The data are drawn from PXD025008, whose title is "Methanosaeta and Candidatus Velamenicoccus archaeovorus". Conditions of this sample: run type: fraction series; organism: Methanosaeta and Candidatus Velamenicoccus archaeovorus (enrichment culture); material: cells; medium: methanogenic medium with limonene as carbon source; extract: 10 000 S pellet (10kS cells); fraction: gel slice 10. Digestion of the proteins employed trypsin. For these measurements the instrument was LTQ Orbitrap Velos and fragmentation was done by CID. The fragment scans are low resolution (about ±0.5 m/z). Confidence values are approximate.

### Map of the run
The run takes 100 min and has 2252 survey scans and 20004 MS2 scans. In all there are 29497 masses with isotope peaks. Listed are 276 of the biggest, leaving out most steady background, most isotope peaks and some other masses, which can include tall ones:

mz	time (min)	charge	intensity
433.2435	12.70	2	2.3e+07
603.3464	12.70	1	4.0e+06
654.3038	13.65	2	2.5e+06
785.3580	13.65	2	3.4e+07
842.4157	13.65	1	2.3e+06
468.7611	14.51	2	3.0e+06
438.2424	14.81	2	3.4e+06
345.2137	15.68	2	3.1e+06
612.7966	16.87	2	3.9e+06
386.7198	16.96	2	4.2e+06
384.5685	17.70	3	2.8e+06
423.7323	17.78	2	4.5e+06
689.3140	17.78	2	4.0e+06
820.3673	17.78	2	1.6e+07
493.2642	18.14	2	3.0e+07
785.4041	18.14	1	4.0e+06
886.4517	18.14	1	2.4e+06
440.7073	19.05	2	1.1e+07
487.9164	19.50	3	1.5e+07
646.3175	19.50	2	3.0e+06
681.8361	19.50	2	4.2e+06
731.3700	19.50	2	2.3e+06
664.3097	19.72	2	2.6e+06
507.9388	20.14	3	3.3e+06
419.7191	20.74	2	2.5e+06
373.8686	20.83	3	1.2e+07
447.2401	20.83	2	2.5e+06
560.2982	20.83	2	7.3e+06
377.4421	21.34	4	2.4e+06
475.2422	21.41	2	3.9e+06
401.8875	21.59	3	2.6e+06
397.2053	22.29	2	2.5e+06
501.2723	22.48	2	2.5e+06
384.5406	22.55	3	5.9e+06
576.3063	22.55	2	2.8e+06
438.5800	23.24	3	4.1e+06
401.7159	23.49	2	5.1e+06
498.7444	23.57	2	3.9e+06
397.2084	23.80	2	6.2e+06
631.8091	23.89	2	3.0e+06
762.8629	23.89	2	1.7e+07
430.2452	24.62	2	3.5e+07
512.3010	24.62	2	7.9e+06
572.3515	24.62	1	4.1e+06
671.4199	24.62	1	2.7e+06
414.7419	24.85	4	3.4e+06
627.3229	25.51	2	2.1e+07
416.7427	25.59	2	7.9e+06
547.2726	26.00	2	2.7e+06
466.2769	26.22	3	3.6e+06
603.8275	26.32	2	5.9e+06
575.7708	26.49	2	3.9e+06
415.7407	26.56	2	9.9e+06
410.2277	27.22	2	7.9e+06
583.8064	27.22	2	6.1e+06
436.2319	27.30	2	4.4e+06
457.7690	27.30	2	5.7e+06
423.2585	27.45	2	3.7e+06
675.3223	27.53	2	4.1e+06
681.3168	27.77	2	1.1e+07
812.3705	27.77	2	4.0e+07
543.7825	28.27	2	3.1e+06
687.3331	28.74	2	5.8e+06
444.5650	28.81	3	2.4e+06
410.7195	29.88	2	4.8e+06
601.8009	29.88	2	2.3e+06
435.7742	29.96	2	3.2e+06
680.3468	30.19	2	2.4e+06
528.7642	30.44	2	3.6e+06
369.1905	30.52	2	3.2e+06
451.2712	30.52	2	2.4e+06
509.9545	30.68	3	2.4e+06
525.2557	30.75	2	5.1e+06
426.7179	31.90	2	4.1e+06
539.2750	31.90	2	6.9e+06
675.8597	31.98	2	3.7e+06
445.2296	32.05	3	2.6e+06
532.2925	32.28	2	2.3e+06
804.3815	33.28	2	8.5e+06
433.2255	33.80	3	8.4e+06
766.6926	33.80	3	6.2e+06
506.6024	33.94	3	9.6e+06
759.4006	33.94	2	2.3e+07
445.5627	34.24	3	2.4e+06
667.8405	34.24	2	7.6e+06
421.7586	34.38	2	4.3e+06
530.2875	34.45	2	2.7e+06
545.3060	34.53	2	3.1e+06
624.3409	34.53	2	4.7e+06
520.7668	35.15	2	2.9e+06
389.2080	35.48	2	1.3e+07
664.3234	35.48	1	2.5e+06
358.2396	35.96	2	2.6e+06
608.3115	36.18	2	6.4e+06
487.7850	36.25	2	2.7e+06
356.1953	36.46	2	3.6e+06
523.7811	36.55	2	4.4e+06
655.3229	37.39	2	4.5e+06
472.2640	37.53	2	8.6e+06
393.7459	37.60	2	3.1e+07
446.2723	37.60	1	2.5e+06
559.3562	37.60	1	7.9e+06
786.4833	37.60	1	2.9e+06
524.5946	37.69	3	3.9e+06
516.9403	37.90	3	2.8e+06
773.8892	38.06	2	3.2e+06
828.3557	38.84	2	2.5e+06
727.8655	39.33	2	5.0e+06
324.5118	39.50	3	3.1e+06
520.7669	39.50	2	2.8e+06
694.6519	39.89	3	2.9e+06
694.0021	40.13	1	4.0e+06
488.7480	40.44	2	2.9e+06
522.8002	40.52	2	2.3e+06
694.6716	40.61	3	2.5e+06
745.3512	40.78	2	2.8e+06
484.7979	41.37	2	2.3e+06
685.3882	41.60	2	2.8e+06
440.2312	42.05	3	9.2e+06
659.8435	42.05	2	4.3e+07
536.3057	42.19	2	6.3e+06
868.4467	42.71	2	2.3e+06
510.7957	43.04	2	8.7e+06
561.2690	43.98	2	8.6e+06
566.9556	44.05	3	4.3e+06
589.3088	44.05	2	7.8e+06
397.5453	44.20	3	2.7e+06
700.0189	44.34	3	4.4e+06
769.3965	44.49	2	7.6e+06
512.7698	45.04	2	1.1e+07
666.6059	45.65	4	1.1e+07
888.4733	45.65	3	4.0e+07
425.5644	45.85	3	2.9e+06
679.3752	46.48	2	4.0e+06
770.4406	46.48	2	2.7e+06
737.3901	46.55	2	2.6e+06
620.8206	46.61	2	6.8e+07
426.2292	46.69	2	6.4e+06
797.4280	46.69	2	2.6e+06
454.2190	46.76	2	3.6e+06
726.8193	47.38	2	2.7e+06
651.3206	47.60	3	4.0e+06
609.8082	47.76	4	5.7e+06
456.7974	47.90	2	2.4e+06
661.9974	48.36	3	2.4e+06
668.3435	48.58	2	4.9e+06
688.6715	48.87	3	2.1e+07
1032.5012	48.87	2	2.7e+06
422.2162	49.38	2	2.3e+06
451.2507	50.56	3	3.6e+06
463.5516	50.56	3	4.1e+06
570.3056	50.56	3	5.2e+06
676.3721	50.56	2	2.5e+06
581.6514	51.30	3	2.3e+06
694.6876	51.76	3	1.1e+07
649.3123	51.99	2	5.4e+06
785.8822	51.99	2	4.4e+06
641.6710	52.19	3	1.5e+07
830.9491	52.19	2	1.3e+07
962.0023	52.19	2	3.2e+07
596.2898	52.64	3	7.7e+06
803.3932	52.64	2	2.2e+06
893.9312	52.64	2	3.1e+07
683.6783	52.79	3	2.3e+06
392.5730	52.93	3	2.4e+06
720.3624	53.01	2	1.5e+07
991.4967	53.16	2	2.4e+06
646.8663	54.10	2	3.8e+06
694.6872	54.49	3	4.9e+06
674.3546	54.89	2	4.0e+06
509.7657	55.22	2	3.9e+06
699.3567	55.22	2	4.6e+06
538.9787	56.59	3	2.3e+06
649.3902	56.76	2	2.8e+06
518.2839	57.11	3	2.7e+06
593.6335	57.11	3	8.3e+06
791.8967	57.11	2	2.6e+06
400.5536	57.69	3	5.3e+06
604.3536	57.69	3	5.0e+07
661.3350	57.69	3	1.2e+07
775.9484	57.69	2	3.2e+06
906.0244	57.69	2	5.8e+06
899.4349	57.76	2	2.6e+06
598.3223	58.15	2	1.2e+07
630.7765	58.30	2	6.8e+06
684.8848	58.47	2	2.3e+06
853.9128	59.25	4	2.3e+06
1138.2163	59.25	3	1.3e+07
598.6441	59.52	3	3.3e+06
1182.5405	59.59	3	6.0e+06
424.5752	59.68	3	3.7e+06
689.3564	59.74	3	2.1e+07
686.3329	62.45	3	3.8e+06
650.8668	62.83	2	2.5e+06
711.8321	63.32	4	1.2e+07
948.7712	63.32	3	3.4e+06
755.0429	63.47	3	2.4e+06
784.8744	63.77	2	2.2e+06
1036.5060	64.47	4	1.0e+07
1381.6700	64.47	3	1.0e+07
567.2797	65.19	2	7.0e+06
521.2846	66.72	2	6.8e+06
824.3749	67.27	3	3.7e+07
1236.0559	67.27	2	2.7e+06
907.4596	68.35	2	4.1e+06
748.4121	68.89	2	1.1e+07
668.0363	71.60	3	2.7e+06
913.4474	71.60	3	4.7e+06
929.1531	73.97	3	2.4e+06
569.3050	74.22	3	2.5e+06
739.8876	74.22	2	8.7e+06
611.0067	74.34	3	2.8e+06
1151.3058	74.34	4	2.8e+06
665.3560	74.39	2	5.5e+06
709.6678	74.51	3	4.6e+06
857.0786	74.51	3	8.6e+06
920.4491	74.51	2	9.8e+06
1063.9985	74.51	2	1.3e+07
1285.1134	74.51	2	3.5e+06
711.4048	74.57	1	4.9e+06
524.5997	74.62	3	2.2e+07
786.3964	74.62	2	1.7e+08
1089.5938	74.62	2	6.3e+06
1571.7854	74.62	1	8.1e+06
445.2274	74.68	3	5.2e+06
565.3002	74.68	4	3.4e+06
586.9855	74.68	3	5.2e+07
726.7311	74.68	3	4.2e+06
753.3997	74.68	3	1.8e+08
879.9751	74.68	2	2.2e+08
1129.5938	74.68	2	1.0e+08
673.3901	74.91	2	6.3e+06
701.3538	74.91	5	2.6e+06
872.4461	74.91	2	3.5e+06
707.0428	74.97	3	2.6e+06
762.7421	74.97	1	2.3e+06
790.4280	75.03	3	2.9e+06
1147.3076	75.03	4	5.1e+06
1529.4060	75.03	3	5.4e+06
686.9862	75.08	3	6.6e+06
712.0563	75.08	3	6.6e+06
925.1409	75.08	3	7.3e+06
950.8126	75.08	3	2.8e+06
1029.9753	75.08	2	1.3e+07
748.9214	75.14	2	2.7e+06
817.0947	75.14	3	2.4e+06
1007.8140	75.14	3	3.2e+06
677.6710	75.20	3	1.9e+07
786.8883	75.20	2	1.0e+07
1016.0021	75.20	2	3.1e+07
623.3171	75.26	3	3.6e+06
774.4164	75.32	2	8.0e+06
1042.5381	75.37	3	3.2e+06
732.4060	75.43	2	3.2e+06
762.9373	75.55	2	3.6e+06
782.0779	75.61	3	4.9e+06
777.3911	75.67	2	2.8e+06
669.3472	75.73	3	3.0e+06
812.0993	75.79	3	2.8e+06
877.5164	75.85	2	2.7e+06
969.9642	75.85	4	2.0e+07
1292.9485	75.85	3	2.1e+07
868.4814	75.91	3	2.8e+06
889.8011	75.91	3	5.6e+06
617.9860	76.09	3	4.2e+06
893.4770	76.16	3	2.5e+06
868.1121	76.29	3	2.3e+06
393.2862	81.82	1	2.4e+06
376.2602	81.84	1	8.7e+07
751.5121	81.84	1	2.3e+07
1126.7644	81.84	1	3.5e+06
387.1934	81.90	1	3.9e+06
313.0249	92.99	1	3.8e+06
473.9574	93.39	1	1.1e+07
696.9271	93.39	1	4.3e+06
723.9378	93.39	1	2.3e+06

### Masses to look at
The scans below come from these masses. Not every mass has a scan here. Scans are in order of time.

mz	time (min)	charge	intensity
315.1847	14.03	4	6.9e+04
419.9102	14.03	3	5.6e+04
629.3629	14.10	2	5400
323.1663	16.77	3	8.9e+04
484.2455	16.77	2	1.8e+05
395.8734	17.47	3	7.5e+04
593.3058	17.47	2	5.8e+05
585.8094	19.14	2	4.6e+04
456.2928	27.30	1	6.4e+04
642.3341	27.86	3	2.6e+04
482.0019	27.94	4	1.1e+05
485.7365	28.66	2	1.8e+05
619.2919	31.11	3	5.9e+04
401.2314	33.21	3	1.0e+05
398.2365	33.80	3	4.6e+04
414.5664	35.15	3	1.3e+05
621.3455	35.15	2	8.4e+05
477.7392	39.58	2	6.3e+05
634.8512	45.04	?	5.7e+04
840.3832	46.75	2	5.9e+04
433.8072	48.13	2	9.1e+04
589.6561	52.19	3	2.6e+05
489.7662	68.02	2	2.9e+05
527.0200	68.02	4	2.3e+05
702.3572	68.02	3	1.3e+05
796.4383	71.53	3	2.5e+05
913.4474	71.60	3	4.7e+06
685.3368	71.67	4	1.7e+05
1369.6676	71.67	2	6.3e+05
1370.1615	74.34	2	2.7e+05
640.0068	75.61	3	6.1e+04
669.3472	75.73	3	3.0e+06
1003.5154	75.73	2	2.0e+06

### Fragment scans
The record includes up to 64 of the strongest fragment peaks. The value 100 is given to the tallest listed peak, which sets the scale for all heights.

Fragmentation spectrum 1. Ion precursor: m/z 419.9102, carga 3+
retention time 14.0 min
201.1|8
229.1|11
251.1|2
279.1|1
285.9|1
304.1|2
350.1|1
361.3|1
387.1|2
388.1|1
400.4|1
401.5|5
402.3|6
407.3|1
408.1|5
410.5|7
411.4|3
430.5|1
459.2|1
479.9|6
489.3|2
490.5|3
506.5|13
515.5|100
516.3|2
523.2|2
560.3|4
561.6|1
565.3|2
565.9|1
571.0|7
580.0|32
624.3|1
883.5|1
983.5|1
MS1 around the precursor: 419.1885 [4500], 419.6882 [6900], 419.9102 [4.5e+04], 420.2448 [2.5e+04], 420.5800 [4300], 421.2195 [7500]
Labelled peaks: a2 (201.1); b2 (229.1); y8^2 (479.9); y9-H2O^2 (506.5); y9^2 (515.5); y10-H2O^2 (571.0); y10^2 (580.0); b9 (983.5)
Proposed peptide: VEAVRDEALKK
How sure: almost certain
Could also be: none

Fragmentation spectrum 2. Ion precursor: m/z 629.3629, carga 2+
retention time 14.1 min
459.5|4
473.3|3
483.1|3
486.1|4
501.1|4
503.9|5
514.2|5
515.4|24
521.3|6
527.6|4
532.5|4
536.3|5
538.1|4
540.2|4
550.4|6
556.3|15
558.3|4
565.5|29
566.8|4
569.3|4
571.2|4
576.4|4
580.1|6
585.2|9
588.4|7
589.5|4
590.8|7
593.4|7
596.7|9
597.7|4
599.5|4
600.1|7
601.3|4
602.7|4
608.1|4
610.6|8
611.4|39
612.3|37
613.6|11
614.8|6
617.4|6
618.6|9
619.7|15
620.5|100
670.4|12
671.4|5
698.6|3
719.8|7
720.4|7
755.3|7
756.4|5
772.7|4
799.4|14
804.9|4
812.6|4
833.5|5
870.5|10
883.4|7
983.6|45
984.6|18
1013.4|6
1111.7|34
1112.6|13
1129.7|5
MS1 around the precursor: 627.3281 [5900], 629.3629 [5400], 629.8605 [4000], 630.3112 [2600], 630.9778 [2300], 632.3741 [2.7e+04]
Labelled peaks: y4 (459.5); y9^2 (515.4); b10^2 (556.3); y5 (588.4); parent-H2O^2 (620.5); b6 (670.4); b6 M+1 (671.4); b7 (799.4); b8 (870.5); b9 (983.6); b9 M+1 (984.6); b10 (1111.7); b10 M+1 (1112.6)
Proposed peptide: VEAVRDEALKK
How sure: almost certain
Could also be: none

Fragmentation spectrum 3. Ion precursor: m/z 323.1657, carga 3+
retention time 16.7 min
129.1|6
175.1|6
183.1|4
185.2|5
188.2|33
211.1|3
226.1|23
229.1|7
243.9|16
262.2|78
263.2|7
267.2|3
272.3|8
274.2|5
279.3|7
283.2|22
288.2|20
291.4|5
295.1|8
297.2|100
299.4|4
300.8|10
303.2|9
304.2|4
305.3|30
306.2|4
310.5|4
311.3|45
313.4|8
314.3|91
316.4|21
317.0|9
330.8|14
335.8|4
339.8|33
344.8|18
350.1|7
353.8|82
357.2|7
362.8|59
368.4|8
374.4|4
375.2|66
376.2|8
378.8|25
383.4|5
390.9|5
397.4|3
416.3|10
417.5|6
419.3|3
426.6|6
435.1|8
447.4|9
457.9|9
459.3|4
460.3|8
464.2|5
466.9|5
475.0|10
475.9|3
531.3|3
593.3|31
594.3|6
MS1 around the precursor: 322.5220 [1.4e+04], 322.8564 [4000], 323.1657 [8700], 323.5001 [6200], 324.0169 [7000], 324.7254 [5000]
Labelled peaks: y1 (175.1); y3^2 (188.2); b2-H2O (226.1); y2 (262.2); b5-H2O^2 (288.2); b5^2 (297.2); b6-H2O^2 (344.8); b6^2 (353.8); y6^2 (362.8); y3 (375.2); y3 M+1 (376.2); b4 (464.2); b5 (593.3); b5 M+1 (594.3)
Proposed peptide: DKYGELSR
How sure: almost certain
Could also be: none

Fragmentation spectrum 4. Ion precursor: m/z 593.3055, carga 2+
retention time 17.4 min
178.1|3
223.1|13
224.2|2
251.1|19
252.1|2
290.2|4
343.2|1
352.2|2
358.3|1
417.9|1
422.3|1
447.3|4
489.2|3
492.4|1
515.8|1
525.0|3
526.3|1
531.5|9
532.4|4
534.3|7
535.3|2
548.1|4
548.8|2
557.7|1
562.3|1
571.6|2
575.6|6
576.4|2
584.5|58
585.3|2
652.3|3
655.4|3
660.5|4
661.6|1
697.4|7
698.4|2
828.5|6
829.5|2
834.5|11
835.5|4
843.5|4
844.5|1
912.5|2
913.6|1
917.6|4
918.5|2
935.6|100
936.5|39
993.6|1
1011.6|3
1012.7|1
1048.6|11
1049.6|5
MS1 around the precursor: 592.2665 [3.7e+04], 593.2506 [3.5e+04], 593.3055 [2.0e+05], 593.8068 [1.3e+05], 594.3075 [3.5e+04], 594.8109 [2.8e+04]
Labelled peaks: a2 (223.1); b2 (251.1); b3 (352.2); y9^2 (525.0); y5 (531.5); y5 M+1 (532.4); parent-H2O^2 (584.5); b5 (655.4); y6 (660.5); y6 M+1 (661.6); y7 (834.5); y7 M+1 (835.5); b8 (912.5); b8 M+1 (913.6); y8-H2O (917.6); y8 (935.6); y8 M+1 (936.5); b9-H2O (993.6); b9 (1011.6); b9 M+1 (1012.7); y9 (1048.6); y9 M+1 (1049.6)
Proposed peptide: HITC(pam)EGTVVR
How sure: almost certain
Could also be: none

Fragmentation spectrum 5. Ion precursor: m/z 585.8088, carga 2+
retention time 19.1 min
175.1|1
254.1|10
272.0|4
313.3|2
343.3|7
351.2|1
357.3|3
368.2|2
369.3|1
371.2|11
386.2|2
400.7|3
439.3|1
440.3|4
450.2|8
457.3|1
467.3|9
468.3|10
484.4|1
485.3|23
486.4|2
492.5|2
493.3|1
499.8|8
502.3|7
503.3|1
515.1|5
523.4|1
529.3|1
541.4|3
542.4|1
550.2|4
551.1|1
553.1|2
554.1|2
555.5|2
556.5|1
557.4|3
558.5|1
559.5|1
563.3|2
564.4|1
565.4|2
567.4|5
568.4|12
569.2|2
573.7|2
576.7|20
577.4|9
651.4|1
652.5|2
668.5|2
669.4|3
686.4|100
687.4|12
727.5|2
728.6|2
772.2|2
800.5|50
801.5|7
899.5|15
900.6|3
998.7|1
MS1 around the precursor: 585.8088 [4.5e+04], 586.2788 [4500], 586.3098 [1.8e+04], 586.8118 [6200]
Labelled peaks: b3-H2O (254.1); a4 (343.3); b4 (371.2); y7^2 (400.7); y8^2 (450.2); b5-H2O (467.3); b5-NH3 (468.3); b5 (485.3); b5 M+1 (486.4); y9^2 (499.8); y4 (502.3); y4 M+1 (503.3); y10-H2O^2 (541.4); b6-NH3 (565.4); parent-H2O^2 (576.7); y6-H2O (668.5); y6 (686.4); y6 M+1 (687.4); y7 (800.5); y7 M+1 (801.5); y8 (899.5); y8 M+1 (900.6)
Proposed peptide: ATVVNPSPTER
How sure: almost certain
Could also be: none

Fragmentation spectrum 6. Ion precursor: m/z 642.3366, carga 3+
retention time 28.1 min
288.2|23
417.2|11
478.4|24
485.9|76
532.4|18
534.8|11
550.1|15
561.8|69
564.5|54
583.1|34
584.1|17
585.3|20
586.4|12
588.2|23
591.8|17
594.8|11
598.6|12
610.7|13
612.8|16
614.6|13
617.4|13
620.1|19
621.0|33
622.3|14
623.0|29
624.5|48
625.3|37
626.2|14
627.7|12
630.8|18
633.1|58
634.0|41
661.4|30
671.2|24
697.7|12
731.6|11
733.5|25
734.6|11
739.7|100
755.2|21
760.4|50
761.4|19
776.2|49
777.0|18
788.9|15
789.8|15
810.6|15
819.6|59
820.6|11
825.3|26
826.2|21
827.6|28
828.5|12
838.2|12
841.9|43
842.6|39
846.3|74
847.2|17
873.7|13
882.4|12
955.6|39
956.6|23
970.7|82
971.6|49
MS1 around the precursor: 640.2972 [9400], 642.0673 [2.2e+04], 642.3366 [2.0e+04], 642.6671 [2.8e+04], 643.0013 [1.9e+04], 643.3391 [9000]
Labelled peaks: y2 (288.2); y3 (417.2); b8^2 (478.4); y8^2 (485.9); y4 (532.4); y9^2 (550.1); y14^3 (564.5); b5 (585.3); b11^2 (633.1); y5 (661.4); y11^2 (671.2); b12^2 (697.7); y12^2 (739.7); b13^2 (755.2); y6 (760.4); y6 M+1 (761.4); y13^2 (788.9); b14^2 (819.6); b7 (827.6); b7 M+1 (828.5); y14^2 (846.3); y7 (873.7); b8 (955.6); b8 M+1 (956.6); y8 (970.7); y8 M+1 (971.6)
Proposed peptide: YANVHNQKPLVEDELR
How sure: almost certain
Could also be: none

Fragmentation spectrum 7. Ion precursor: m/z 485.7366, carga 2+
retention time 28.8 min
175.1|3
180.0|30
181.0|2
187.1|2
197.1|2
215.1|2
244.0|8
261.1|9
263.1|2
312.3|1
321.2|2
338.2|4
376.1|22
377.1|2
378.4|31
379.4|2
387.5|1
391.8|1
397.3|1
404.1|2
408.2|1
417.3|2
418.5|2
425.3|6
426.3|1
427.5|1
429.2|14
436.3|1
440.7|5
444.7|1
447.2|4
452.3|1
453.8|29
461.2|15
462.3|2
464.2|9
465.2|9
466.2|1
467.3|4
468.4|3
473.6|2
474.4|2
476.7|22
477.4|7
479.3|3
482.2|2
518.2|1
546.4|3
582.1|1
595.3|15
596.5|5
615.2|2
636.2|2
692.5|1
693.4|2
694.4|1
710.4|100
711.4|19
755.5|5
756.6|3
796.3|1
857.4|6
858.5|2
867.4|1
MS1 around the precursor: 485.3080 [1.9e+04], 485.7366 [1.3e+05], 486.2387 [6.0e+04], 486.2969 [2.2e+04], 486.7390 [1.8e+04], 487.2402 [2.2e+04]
Labelled peaks: y1 (175.1); b2 (261.1); y2 (338.2); b3 (376.1); b3 M+1 (377.1); y3 (425.3); y3 M+1 (426.3); y7^2 (429.2); a4 (461.2); y4-H2O (464.2); y4-NH3 (465.2); y4-NH3 M+1 (466.2); parent-H2O^2 (476.7); y4 (482.2); y5 (595.3); y5 M+1 (596.5); y6 (710.4); y6 M+1 (711.4); y7 (857.4); y7 M+1 (858.5)
Proposed peptide: LM(ox)DIGSYR
How sure: almost certain
Could also be: none

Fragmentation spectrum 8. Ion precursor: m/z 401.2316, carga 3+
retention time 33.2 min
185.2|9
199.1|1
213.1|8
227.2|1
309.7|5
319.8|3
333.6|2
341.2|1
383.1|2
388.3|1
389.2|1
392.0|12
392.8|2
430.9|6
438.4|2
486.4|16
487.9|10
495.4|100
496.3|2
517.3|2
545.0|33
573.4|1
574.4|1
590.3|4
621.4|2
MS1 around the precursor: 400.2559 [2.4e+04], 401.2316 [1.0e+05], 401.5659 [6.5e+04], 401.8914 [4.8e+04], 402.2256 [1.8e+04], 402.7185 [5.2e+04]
Labelled peaks: a2 (185.2); b2 (213.1); y5^2 (309.7); y7^2 (430.9); y8-H2O^2 or y4-NH3 (486.4); y8^2 (495.4); y9^2 (545.0)
Proposed peptide: IVELEDKLSR
How sure: more likely than not
Could also be: none

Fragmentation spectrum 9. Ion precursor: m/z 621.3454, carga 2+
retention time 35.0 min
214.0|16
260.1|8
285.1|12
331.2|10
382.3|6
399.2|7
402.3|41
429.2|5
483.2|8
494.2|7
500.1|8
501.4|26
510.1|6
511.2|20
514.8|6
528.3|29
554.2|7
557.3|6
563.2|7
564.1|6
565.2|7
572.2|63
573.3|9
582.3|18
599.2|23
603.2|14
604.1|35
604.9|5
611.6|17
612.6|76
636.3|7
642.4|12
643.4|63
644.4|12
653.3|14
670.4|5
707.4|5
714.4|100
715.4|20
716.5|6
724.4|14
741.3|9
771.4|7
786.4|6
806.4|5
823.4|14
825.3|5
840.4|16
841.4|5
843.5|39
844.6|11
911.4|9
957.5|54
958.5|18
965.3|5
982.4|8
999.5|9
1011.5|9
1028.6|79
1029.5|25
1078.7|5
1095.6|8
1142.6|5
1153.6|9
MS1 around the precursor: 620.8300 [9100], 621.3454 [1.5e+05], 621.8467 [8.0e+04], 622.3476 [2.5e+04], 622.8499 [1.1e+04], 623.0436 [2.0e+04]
Labelled peaks: b2 (214.0); y2 (260.1); b3 (285.1); y3 (331.2); b4-NH3 (382.3); b4 (399.2); y4 (402.3); y5 (501.4); b5-H2O (510.1); b5-NH3 (511.2); y11^2 (514.8); b5 (528.3); y12^2 or y6 (572.2); b6-NH3 (582.3); b6 (599.2); parent-H2O^2 (612.6); y7 (643.4); y7 M+1 (644.4); b7-NH3 (653.3); b7 (670.4); y8 (714.4); y8 M+1 (715.4); b8-NH3 (724.4); b8 (741.3); b9-NH3 (823.4); b9 (840.4); b9 M+1 (841.4); y9 (843.5); y9 M+1 (844.6); b10 (911.4); y10 (957.5); y10 M+1 (958.5); b11 (982.4); y11-NH3 (1011.5); y11 (1028.6); y11 M+1 (1029.5); b12-NH3 (1078.7); b12 (1095.6); y12 (1142.6)
Proposed peptide: VNANEAAAVAALK
How sure: almost certain
Could also be: none

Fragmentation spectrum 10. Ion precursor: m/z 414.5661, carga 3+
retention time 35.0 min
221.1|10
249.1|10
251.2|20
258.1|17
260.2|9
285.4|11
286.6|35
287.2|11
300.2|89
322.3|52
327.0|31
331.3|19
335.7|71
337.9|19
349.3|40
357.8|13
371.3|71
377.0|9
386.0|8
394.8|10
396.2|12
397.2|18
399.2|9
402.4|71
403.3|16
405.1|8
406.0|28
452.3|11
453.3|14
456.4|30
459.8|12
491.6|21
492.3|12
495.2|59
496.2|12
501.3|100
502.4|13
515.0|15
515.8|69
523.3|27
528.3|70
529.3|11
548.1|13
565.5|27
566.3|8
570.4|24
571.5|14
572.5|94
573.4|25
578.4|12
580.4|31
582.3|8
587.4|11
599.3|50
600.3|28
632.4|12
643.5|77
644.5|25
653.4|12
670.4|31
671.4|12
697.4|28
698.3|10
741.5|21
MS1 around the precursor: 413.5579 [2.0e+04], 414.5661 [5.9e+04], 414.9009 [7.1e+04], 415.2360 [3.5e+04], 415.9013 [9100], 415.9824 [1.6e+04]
The same neutral mass as scan 9, at another charge and at about the same time. Recurring here: that scan's b7, b8, y2, y3, y4, y5, y7 and y11^2.
Labelled peaks: y2 (260.2); y6^2 (286.6); b6^2 (300.2); y7^2 (322.3); y3 (331.3); b7^2 (335.7); y8^2 (357.8); b8^2 (371.3); b4 (399.2); y4 (402.4); y4 M+1 (403.3); b10^2 (456.4); y5 (501.3); y5 M+1 (502.4); y11^2 (515.0); b5 (528.3); b5 M+1 (529.3); y6 (572.5); y6 M+1 (573.4); b6 (599.3); y7 (643.5); y7 M+1 (644.5); b7 (670.4); b7 M+1 (671.4); b8 (741.5)
Proposed peptide: VNANEAAAVAALK
How sure: almost certain
Could also be: none

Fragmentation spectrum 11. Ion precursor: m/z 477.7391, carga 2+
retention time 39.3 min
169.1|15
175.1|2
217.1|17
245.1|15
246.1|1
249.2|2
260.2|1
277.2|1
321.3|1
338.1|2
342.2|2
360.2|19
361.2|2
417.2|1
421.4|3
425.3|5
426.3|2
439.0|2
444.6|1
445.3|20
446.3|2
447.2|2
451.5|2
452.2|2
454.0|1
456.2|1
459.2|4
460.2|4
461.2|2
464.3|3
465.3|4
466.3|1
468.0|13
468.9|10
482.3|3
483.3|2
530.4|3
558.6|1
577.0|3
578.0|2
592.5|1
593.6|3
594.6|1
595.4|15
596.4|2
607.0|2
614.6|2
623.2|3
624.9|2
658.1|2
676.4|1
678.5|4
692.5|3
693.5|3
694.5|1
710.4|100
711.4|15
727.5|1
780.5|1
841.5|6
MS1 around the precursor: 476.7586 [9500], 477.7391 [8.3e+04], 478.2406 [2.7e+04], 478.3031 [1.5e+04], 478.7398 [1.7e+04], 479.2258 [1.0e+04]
Against scan 7, this peptide measures about 16.00 Da lighter. Recurring here: scan 7's y3, y4, y5 and y6. Moved by the same mass, divided by the ion's charge: scan 7's b2 to 245.1, b3 to 360.2, y7 to 841.5, y7^2 to 421.4.
Labelled peaks: a2 (217.1); b2 (245.1); b3-H2O (342.2); b3 (360.2); b3 M+1 (361.2); y7^2 (421.4); y3 (425.3); y3 M+1 (426.3); a4 (445.3); y4-H2O (464.3); y4-NH3 (465.3); y4-NH3 M+1 (466.3); y4 (482.3); b5 (530.4); y5 (595.4); y5 M+1 (596.4); y6-H2O (692.5); y6 (710.4); y6 M+1 (711.4); y7 (841.5)
Proposed peptide: LMDIGSYR
How sure: almost certain
Could also be: none

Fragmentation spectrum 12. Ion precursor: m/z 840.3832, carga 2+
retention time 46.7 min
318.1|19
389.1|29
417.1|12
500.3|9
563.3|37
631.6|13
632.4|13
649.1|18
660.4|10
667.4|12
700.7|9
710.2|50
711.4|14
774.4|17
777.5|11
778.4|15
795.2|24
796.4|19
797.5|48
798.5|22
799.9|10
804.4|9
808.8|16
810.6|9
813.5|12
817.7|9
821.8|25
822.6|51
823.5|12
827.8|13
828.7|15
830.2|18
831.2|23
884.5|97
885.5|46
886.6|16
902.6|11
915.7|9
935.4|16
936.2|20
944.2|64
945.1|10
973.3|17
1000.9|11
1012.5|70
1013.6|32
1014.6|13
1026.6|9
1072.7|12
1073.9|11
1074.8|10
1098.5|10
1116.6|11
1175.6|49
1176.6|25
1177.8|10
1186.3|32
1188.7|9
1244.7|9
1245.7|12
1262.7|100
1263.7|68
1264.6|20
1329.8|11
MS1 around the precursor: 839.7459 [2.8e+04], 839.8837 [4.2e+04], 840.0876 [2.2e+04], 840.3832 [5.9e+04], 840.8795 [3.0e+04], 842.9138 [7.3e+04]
Labelled peaks: b3 (318.1); y3 or a4 (389.1); b4 (417.1); y4 (563.3); b6 (667.4); y12^2 or y5 (710.2); y13^2 (774.4); b7-NH3 (778.4); b7 (795.2); y6 (797.5); y6 M+1 (798.5); parent-H2O^2 (831.2); y7 (884.5); y7 M+1 (885.5); y8 (1012.5); y8 M+1 (1013.6); b10-H2O (1098.5); b10 (1116.6); y9 (1175.6); y9 M+1 (1176.6); y10 (1262.7); y10 M+1 (1263.7)
Proposed peptide: MEGVSYQSSFC(pam)TLR isolated at M+1
How sure: almost certain
Could also be: none

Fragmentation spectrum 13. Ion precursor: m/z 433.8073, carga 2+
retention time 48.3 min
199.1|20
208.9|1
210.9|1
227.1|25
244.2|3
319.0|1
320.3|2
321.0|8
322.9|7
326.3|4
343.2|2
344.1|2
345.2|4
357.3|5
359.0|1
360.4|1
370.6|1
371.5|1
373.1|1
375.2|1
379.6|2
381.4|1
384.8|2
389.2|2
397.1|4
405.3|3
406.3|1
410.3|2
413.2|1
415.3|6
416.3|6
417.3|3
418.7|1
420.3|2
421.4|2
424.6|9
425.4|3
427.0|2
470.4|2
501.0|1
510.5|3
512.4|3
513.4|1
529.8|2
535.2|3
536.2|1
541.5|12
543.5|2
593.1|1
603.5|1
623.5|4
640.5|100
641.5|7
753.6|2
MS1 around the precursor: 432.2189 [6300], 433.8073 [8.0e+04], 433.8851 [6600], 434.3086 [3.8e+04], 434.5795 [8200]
Labelled peaks: a2 (199.1); b2 (227.1); y2 (244.2); y6^2 (321.0); b3 (326.3); y3 (357.3); parent-H2O^2 (424.6); y4 (470.4); b5 (510.5); y5 (541.5); b6 (623.5); y6 (640.5); y6 M+1 (641.5)
Proposed peptide: LIVAILPK
How sure: almost certain
Could also be: none

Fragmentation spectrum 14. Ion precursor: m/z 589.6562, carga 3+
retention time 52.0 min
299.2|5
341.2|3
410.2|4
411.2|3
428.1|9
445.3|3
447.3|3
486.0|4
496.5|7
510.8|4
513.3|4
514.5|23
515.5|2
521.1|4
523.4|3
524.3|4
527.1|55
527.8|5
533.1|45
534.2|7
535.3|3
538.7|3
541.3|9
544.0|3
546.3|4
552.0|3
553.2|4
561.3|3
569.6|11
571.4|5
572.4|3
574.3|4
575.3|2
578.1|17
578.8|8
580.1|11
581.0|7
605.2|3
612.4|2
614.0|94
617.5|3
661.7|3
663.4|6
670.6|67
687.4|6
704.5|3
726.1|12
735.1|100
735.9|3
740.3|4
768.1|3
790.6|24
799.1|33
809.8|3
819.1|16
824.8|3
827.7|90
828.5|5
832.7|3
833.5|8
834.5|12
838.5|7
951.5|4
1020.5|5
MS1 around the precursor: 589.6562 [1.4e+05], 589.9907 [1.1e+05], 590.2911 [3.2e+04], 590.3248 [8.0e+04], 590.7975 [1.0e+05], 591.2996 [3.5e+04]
Labelled peaks: b3 (299.2); b4-H2O (410.2); b4 (428.1); y8^2 (486.0); y9^2 (514.5); b5-NH3 (524.3); y14^3 (533.1); b5 (541.3); y10-H2O^2 (569.6); y10^2 (578.1); b6 (612.4); y11^2 (614.0); y5 (663.4); y12^2 (670.6); y13-H2O^2 (726.1); y13^2 (735.1); y14^2 (799.1); y15^2 (827.7); y7 (833.5)
Proposed peptide: LGQEIAQGHGLEFIVR
How sure: almost certain
Could also be: none

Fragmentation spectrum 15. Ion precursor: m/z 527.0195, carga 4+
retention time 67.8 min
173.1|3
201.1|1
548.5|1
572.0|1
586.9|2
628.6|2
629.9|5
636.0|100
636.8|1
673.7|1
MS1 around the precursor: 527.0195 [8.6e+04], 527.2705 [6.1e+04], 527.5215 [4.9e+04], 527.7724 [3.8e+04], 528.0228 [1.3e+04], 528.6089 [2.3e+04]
Labelled peaks: a2 (173.1); b2 (201.1); y14^3 (586.9); y15^3 (636.0)
Proposed peptide: SIFDHSYLVYDYVDKIK
How sure: highly likely
Could also be: none

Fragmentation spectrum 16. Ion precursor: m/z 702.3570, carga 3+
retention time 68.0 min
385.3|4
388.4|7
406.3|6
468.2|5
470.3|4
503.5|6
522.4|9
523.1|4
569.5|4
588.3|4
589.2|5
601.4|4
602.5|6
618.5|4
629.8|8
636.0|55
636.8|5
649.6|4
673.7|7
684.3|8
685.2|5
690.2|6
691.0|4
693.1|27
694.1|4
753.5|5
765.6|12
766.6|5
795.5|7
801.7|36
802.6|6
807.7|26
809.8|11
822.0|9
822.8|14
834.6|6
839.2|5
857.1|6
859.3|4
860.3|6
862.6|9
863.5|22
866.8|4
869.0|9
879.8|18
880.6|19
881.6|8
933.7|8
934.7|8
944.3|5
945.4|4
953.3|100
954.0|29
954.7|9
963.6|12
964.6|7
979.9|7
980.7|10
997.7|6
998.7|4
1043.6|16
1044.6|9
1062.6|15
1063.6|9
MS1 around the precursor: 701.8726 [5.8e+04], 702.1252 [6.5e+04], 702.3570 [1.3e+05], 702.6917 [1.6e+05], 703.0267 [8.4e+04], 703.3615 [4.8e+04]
Labelled peaks: y3 (388.4); y4 (503.5); y8^2 (522.4); y5 (602.5); y15^3 (636.0); y12^2 (753.5); y6 (765.6); y6 M+1 (766.6); b13^2 (801.7); y13^2 (822.0); y7-H2O (862.6); y7-NH3 (863.5); y14^2 (879.8); y7 (880.6); y7 M+1 (881.6); y15^2 (953.3); b8 (963.6); b8 M+1 (964.6); y8 (1043.6); b9 (1062.6); b9 M+1 (1063.6)
Proposed peptide: SIFDHSYLVYDYVDKIK
How sure: almost certain
Could also be: none

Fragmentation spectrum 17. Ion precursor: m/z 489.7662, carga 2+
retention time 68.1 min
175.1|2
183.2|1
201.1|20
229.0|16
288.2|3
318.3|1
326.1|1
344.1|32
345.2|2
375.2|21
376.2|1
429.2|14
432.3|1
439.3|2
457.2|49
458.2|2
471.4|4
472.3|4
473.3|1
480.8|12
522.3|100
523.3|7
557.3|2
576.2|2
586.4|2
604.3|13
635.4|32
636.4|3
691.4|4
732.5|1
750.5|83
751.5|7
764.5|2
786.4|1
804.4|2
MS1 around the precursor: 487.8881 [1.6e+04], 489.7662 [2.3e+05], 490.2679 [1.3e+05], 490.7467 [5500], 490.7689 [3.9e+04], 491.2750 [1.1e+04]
Labelled peaks: y1 (175.1); a2 (201.1); b2 (229.0); y2 (288.2); b3 (344.1); y3 (375.2); y3 M+1 (376.2); b4-H2O (439.3); b4 (457.2); b4 M+1 (458.2); parent-H2O^2 (480.8); y4 (522.3); y4 M+1 (523.3); b5 (604.3); y5 (635.4); y5 M+1 (636.4); b6 (691.4); y6 (750.5); y6 M+1 (751.5); b7 (804.4)
Proposed peptide: DLDIFSLR
How sure: almost certain
Could also be: none

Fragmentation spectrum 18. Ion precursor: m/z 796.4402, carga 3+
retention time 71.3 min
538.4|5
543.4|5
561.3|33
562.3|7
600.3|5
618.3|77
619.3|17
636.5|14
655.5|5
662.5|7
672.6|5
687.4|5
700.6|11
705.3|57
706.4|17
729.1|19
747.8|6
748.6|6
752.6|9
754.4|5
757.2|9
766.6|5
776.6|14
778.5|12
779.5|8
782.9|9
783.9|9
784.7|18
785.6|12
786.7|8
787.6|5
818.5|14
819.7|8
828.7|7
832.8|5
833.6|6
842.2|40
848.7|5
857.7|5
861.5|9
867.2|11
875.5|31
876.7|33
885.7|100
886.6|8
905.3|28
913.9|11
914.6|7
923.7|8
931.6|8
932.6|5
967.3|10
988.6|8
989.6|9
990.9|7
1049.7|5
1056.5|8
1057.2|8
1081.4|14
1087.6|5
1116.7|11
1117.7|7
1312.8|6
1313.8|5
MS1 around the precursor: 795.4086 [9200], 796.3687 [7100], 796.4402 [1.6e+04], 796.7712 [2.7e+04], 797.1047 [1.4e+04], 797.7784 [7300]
Labelled peaks: y5-H2O (543.4); y5 (561.3); y5 M+1 (562.3); y6-H2O (600.3); y6 (618.3); y6 M+1 (619.3); y13^2 (636.5); b6 (655.5); y7-H2O (687.4); y14^2 or b13^2 (700.6); y7 (705.3); y7 M+1 (706.4); y15^2 (729.1); b14^2 (757.2); b7-H2O (766.6); b15-H2O^2 (776.6); y8 (818.5); y8 M+1 (819.7); b16^2 (842.2); y17^2 (867.2); y9 (875.5); b17-H2O^2 (876.7); b17^2 (885.7); b18-H2O^2 (905.3); y18^2 (923.7); b8 (931.6); b8 M+1 (932.6); y19^2 (967.3); y21^2 (1081.4); b10 (1116.7); b10 M+1 (1117.7)
Proposed peptide: IIDLSLEFGKP(ox)VALGISGPGMTR
How sure: highly likely
Could also be: none

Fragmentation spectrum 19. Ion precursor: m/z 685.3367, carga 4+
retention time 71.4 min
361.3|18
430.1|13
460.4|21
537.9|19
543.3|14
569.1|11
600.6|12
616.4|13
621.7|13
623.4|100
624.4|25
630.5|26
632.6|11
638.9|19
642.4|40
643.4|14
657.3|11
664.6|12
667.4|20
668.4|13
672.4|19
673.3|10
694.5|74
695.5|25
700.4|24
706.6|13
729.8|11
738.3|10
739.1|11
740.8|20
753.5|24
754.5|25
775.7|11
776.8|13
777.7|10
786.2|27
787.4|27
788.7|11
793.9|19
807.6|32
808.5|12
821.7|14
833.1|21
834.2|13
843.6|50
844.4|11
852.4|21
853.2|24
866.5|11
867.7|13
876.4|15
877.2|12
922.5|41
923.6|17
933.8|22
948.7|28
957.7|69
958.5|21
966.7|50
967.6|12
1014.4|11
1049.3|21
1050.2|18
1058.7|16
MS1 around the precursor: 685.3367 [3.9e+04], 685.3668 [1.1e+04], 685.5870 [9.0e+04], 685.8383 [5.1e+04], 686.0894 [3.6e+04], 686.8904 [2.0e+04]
Labelled peaks: y3 (361.3); y4 (460.4); b4 (543.3); y5 (623.4); y5 M+1 (624.4); b12^2 (630.5); y11^2 (632.6); b5 (642.4); b5 M+1 (643.4); y6 (694.5); y6 M+1 (695.5); b14^2 (738.3); y7 (807.6); y7 M+1 (808.5); y15^2 (833.1); b16-H2O^2 (843.6); b16^2 (852.4); y16^2 (876.4); y8 (922.5); y8 M+1 (923.6); y17^2 (933.8); b18-H2O^2 (957.7); b18^2 (966.7); b20^2 (1058.7)
Proposed peptide: NWNQVGSSNSNATDIDLDLAYVTLK
How sure: almost certain
Could also be: none

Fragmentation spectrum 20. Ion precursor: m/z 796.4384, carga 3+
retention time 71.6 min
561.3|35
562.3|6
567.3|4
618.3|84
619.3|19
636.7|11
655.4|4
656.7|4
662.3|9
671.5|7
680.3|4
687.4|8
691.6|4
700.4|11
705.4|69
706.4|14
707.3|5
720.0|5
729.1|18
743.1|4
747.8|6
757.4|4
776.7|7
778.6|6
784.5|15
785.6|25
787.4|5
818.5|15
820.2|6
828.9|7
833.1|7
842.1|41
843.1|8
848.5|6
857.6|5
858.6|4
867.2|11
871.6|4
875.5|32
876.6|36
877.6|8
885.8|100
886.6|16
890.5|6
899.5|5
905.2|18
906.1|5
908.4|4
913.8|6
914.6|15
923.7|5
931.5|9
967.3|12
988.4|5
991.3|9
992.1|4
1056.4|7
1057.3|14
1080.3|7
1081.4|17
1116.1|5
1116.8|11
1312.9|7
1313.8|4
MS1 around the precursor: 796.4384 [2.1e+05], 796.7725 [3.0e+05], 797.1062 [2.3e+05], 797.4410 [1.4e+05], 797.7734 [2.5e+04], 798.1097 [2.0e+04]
Same precursor as scan 18 and at about the same time. Recurring here: scan 18's y8, y9, y13^2, y15^2, y17^2, y18^2, y19^2 and y21^2.
Labelled peaks: y5 (561.3); y5 M+1 (562.3); y6 (618.3); y6 M+1 (619.3); y13^2 (636.7); b6 (655.4); y7-H2O (687.4); y14^2 or b13^2 (700.4); y7 (705.4); y7 M+1 (706.4); y15^2 (729.1); b7 (784.5); b15^2 (785.6); y8 (818.5); b16^2 (842.1); y17^2 (867.2); y9 (875.5); b17-H2O^2 (876.6); b17^2 (885.8); b18-H2O^2 (905.2); y18^2 (923.7); b8 (931.5); y19^2 (967.3); b20^2 (991.3); y21^2 (1081.4); b10 (1116.8)
Proposed peptide: IIDLSLEFGKP(ox)VALGISGPGMTR
How sure: almost certain
Could also be: none

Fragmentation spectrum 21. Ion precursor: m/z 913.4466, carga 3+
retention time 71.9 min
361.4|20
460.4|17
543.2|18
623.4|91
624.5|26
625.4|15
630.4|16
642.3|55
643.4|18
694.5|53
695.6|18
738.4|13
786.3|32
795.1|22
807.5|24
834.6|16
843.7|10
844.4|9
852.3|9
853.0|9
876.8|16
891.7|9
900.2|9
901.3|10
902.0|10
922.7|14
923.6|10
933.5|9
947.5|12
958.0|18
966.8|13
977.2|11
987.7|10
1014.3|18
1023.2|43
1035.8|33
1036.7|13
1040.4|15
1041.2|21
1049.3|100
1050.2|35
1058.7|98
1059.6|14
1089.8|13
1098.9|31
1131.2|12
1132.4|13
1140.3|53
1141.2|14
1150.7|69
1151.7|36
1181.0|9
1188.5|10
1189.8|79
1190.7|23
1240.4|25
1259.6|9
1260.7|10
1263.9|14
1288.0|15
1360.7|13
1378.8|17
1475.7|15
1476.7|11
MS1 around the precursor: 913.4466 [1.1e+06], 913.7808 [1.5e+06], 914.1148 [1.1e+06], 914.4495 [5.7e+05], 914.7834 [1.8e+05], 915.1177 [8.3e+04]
The same neutral mass as scan 19, at another charge and at about the same time. Recurring here: scan 19's y3, y4, y5, y6, y7, y8, y16^2 and y17^2.
Labelled peaks: y3 (361.4); y4 (460.4); b4 (543.2); y5 (623.4); y5 M+1 (624.5); b12^2 (630.4); b5 (642.3); b5 M+1 (643.4); y6 (694.5); y6 M+1 (695.6); b14^2 (738.4); b7 or b15-H2O^2 (786.3); b15^2 (795.1); y7 (807.5); b16^2 (852.3); y16^2 (876.8); b17-H2O^2 (900.2); y8 (922.7); y8 M+1 (923.6); y17^2 (933.5); b18^2 (966.8); y18^2 (977.2); b19^2 (1023.2); y9 (1035.8); y9 M+1 (1036.7); y20^2 (1049.3); b20^2 (1058.7); y21-H2O^2 (1089.8); y21^2 (1098.9); b21-H2O^2 (1131.2); b21^2 (1140.3); y10 (1150.7); y10 M+1 (1151.7); b11 (1188.5); b22^2 (1189.8); b23^2 (1240.4); b12 (1259.6); y11 (1263.9); b13 (1360.7); y12 (1378.8); b14 (1475.7); b14 M+1 (1476.7)
Proposed peptide: NWNQVGSSNSNATDIDLDLAYVTLK
How sure: almost certain
Could also be: none

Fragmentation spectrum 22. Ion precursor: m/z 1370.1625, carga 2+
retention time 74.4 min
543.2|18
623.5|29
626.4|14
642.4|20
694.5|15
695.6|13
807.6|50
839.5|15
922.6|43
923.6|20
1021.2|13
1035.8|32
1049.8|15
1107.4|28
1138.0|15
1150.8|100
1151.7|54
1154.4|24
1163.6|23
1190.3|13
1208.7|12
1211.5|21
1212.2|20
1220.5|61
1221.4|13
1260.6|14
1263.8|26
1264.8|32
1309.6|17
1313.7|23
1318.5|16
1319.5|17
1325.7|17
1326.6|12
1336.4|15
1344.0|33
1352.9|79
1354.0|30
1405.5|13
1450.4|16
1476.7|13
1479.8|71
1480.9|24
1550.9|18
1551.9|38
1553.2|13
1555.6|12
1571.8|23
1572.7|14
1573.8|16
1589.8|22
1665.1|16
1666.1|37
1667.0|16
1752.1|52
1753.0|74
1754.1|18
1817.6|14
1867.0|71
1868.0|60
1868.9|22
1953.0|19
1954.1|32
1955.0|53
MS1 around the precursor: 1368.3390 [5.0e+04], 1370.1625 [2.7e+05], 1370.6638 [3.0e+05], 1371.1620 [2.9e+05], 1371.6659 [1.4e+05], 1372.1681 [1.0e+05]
Labelled peaks: b4 (543.2); y5 (623.5); b5 (642.4); y6 (694.5); y7 (807.6); y8 (922.6); y8 M+1 (923.6); y19^2 (1021.2); y9 (1035.8); y20^2 (1049.8); y10 (1150.8); y10 M+1 (1151.7); y23^2 (1220.5); b12 (1260.6); y11 (1263.8); b14 (1476.7); y13 (1479.8); y13 M+1 (1480.9); y14 (1550.9); b15-H2O (1571.8); b15-H2O M+1 (1572.7); b15 (1589.8); y16 (1752.1); y17 (1867.0); y17 M+1 (1868.0); y18 (1954.1)
Proposed peptide: NWNQVGSSN(deam)SNATDIDLDLAYVTLK
How sure: about even
Could also be: NWNQVGSSNSN(deam)ATDIDLDLAYVTLK, about even
Localization is not certain.

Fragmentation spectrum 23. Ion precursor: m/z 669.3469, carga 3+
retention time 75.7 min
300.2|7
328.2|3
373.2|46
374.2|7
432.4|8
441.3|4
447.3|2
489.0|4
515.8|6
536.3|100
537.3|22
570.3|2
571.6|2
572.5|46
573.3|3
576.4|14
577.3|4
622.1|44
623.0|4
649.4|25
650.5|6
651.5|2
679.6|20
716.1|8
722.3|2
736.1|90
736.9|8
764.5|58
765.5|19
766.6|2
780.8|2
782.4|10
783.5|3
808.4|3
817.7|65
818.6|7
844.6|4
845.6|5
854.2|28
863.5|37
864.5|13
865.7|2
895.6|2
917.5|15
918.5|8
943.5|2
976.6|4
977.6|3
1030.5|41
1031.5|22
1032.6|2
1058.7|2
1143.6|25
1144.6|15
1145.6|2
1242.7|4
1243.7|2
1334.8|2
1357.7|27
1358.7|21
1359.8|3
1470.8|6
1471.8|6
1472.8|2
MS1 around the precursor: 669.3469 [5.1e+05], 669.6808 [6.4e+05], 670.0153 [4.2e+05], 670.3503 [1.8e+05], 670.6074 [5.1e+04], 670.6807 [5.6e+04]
Labelled peaks: b2 (300.2); y3 (373.2); y3 M+1 (374.2); y7^2 (432.4); b3 (447.3); y8^2 (489.0); b8^2 (515.8); y4 (536.3); y4 M+1 (537.3); b9^2 (572.5); b4 (576.4); b4 M+1 (577.3); b10^2 (622.1); y5 (649.4); y5 M+1 (650.5); b11^2 (679.6); y12^2 (716.1); b12^2 (736.1); y6 (764.5); y6 M+1 (765.5); b13-H2O^2 (808.4); b13^2 (817.7); y14^2 (854.2); y7 (863.5); y7 M+1 (864.5); b7 (917.5); b7 M+1 (918.5); y8 (976.6); b8 (1030.5); b8 M+1 (1031.5); b9 (1143.6); b9 M+1 (1144.6); b10 (1242.7); b10 M+1 (1243.7); b11 (1357.7); b11 M+1 (1358.7); b12 (1470.8); b12 M+1 (1471.8)
Proposed peptide: LWFEPDEIIVDLYPTR
How sure: almost certain
Could also be: none

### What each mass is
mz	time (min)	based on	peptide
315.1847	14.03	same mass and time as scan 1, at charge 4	VEAVRDEALKK
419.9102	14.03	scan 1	VEAVRDEALKK
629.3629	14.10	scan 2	VEAVRDEALKK
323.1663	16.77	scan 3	DKYGELSR
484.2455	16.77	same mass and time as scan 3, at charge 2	DKYGELSR
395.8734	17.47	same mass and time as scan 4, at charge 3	HITC(pam)EGTVVR
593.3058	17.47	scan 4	HITC(pam)EGTVVR
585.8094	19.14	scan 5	ATVVNPSPTER
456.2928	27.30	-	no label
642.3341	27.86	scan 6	YANVHNQKPLVEDELR
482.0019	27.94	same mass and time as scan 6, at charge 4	YANVHNQKPLVEDELR
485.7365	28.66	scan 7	LM(ox)DIGSYR
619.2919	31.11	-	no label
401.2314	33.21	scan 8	IVELEDKLSR (uncertain)
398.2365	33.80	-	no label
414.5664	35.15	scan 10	VNANEAAAVAALK
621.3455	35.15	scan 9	VNANEAAAVAALK
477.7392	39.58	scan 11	LMDIGSYR
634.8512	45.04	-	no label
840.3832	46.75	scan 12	MEGVSYQSSFC(pam)TLR isolated at M+1
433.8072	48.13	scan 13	LIVAILPK
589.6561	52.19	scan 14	LGQEIAQGHGLEFIVR
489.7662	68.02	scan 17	DLDIFSLR
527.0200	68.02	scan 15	SIFDHSYLVYDYVDKIK
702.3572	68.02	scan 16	SIFDHSYLVYDYVDKIK
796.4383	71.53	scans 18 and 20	IIDLSLEFGKP(ox)VALGISGPGMTR
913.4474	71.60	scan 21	NWNQVGSSNSNATDIDLDLAYVTLK
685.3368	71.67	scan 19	NWNQVGSSNSNATDIDLDLAYVTLK
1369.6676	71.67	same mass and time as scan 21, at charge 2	NWNQVGSSNSNATDIDLDLAYVTLK
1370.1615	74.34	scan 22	NWNQVGSSN(deam)SNATDIDLDLAYVTLK (site uncertain)
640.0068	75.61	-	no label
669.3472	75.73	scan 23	LWFEPDEIIVDLYPTR
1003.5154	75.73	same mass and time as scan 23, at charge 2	LWFEPDEIIVDLYPTR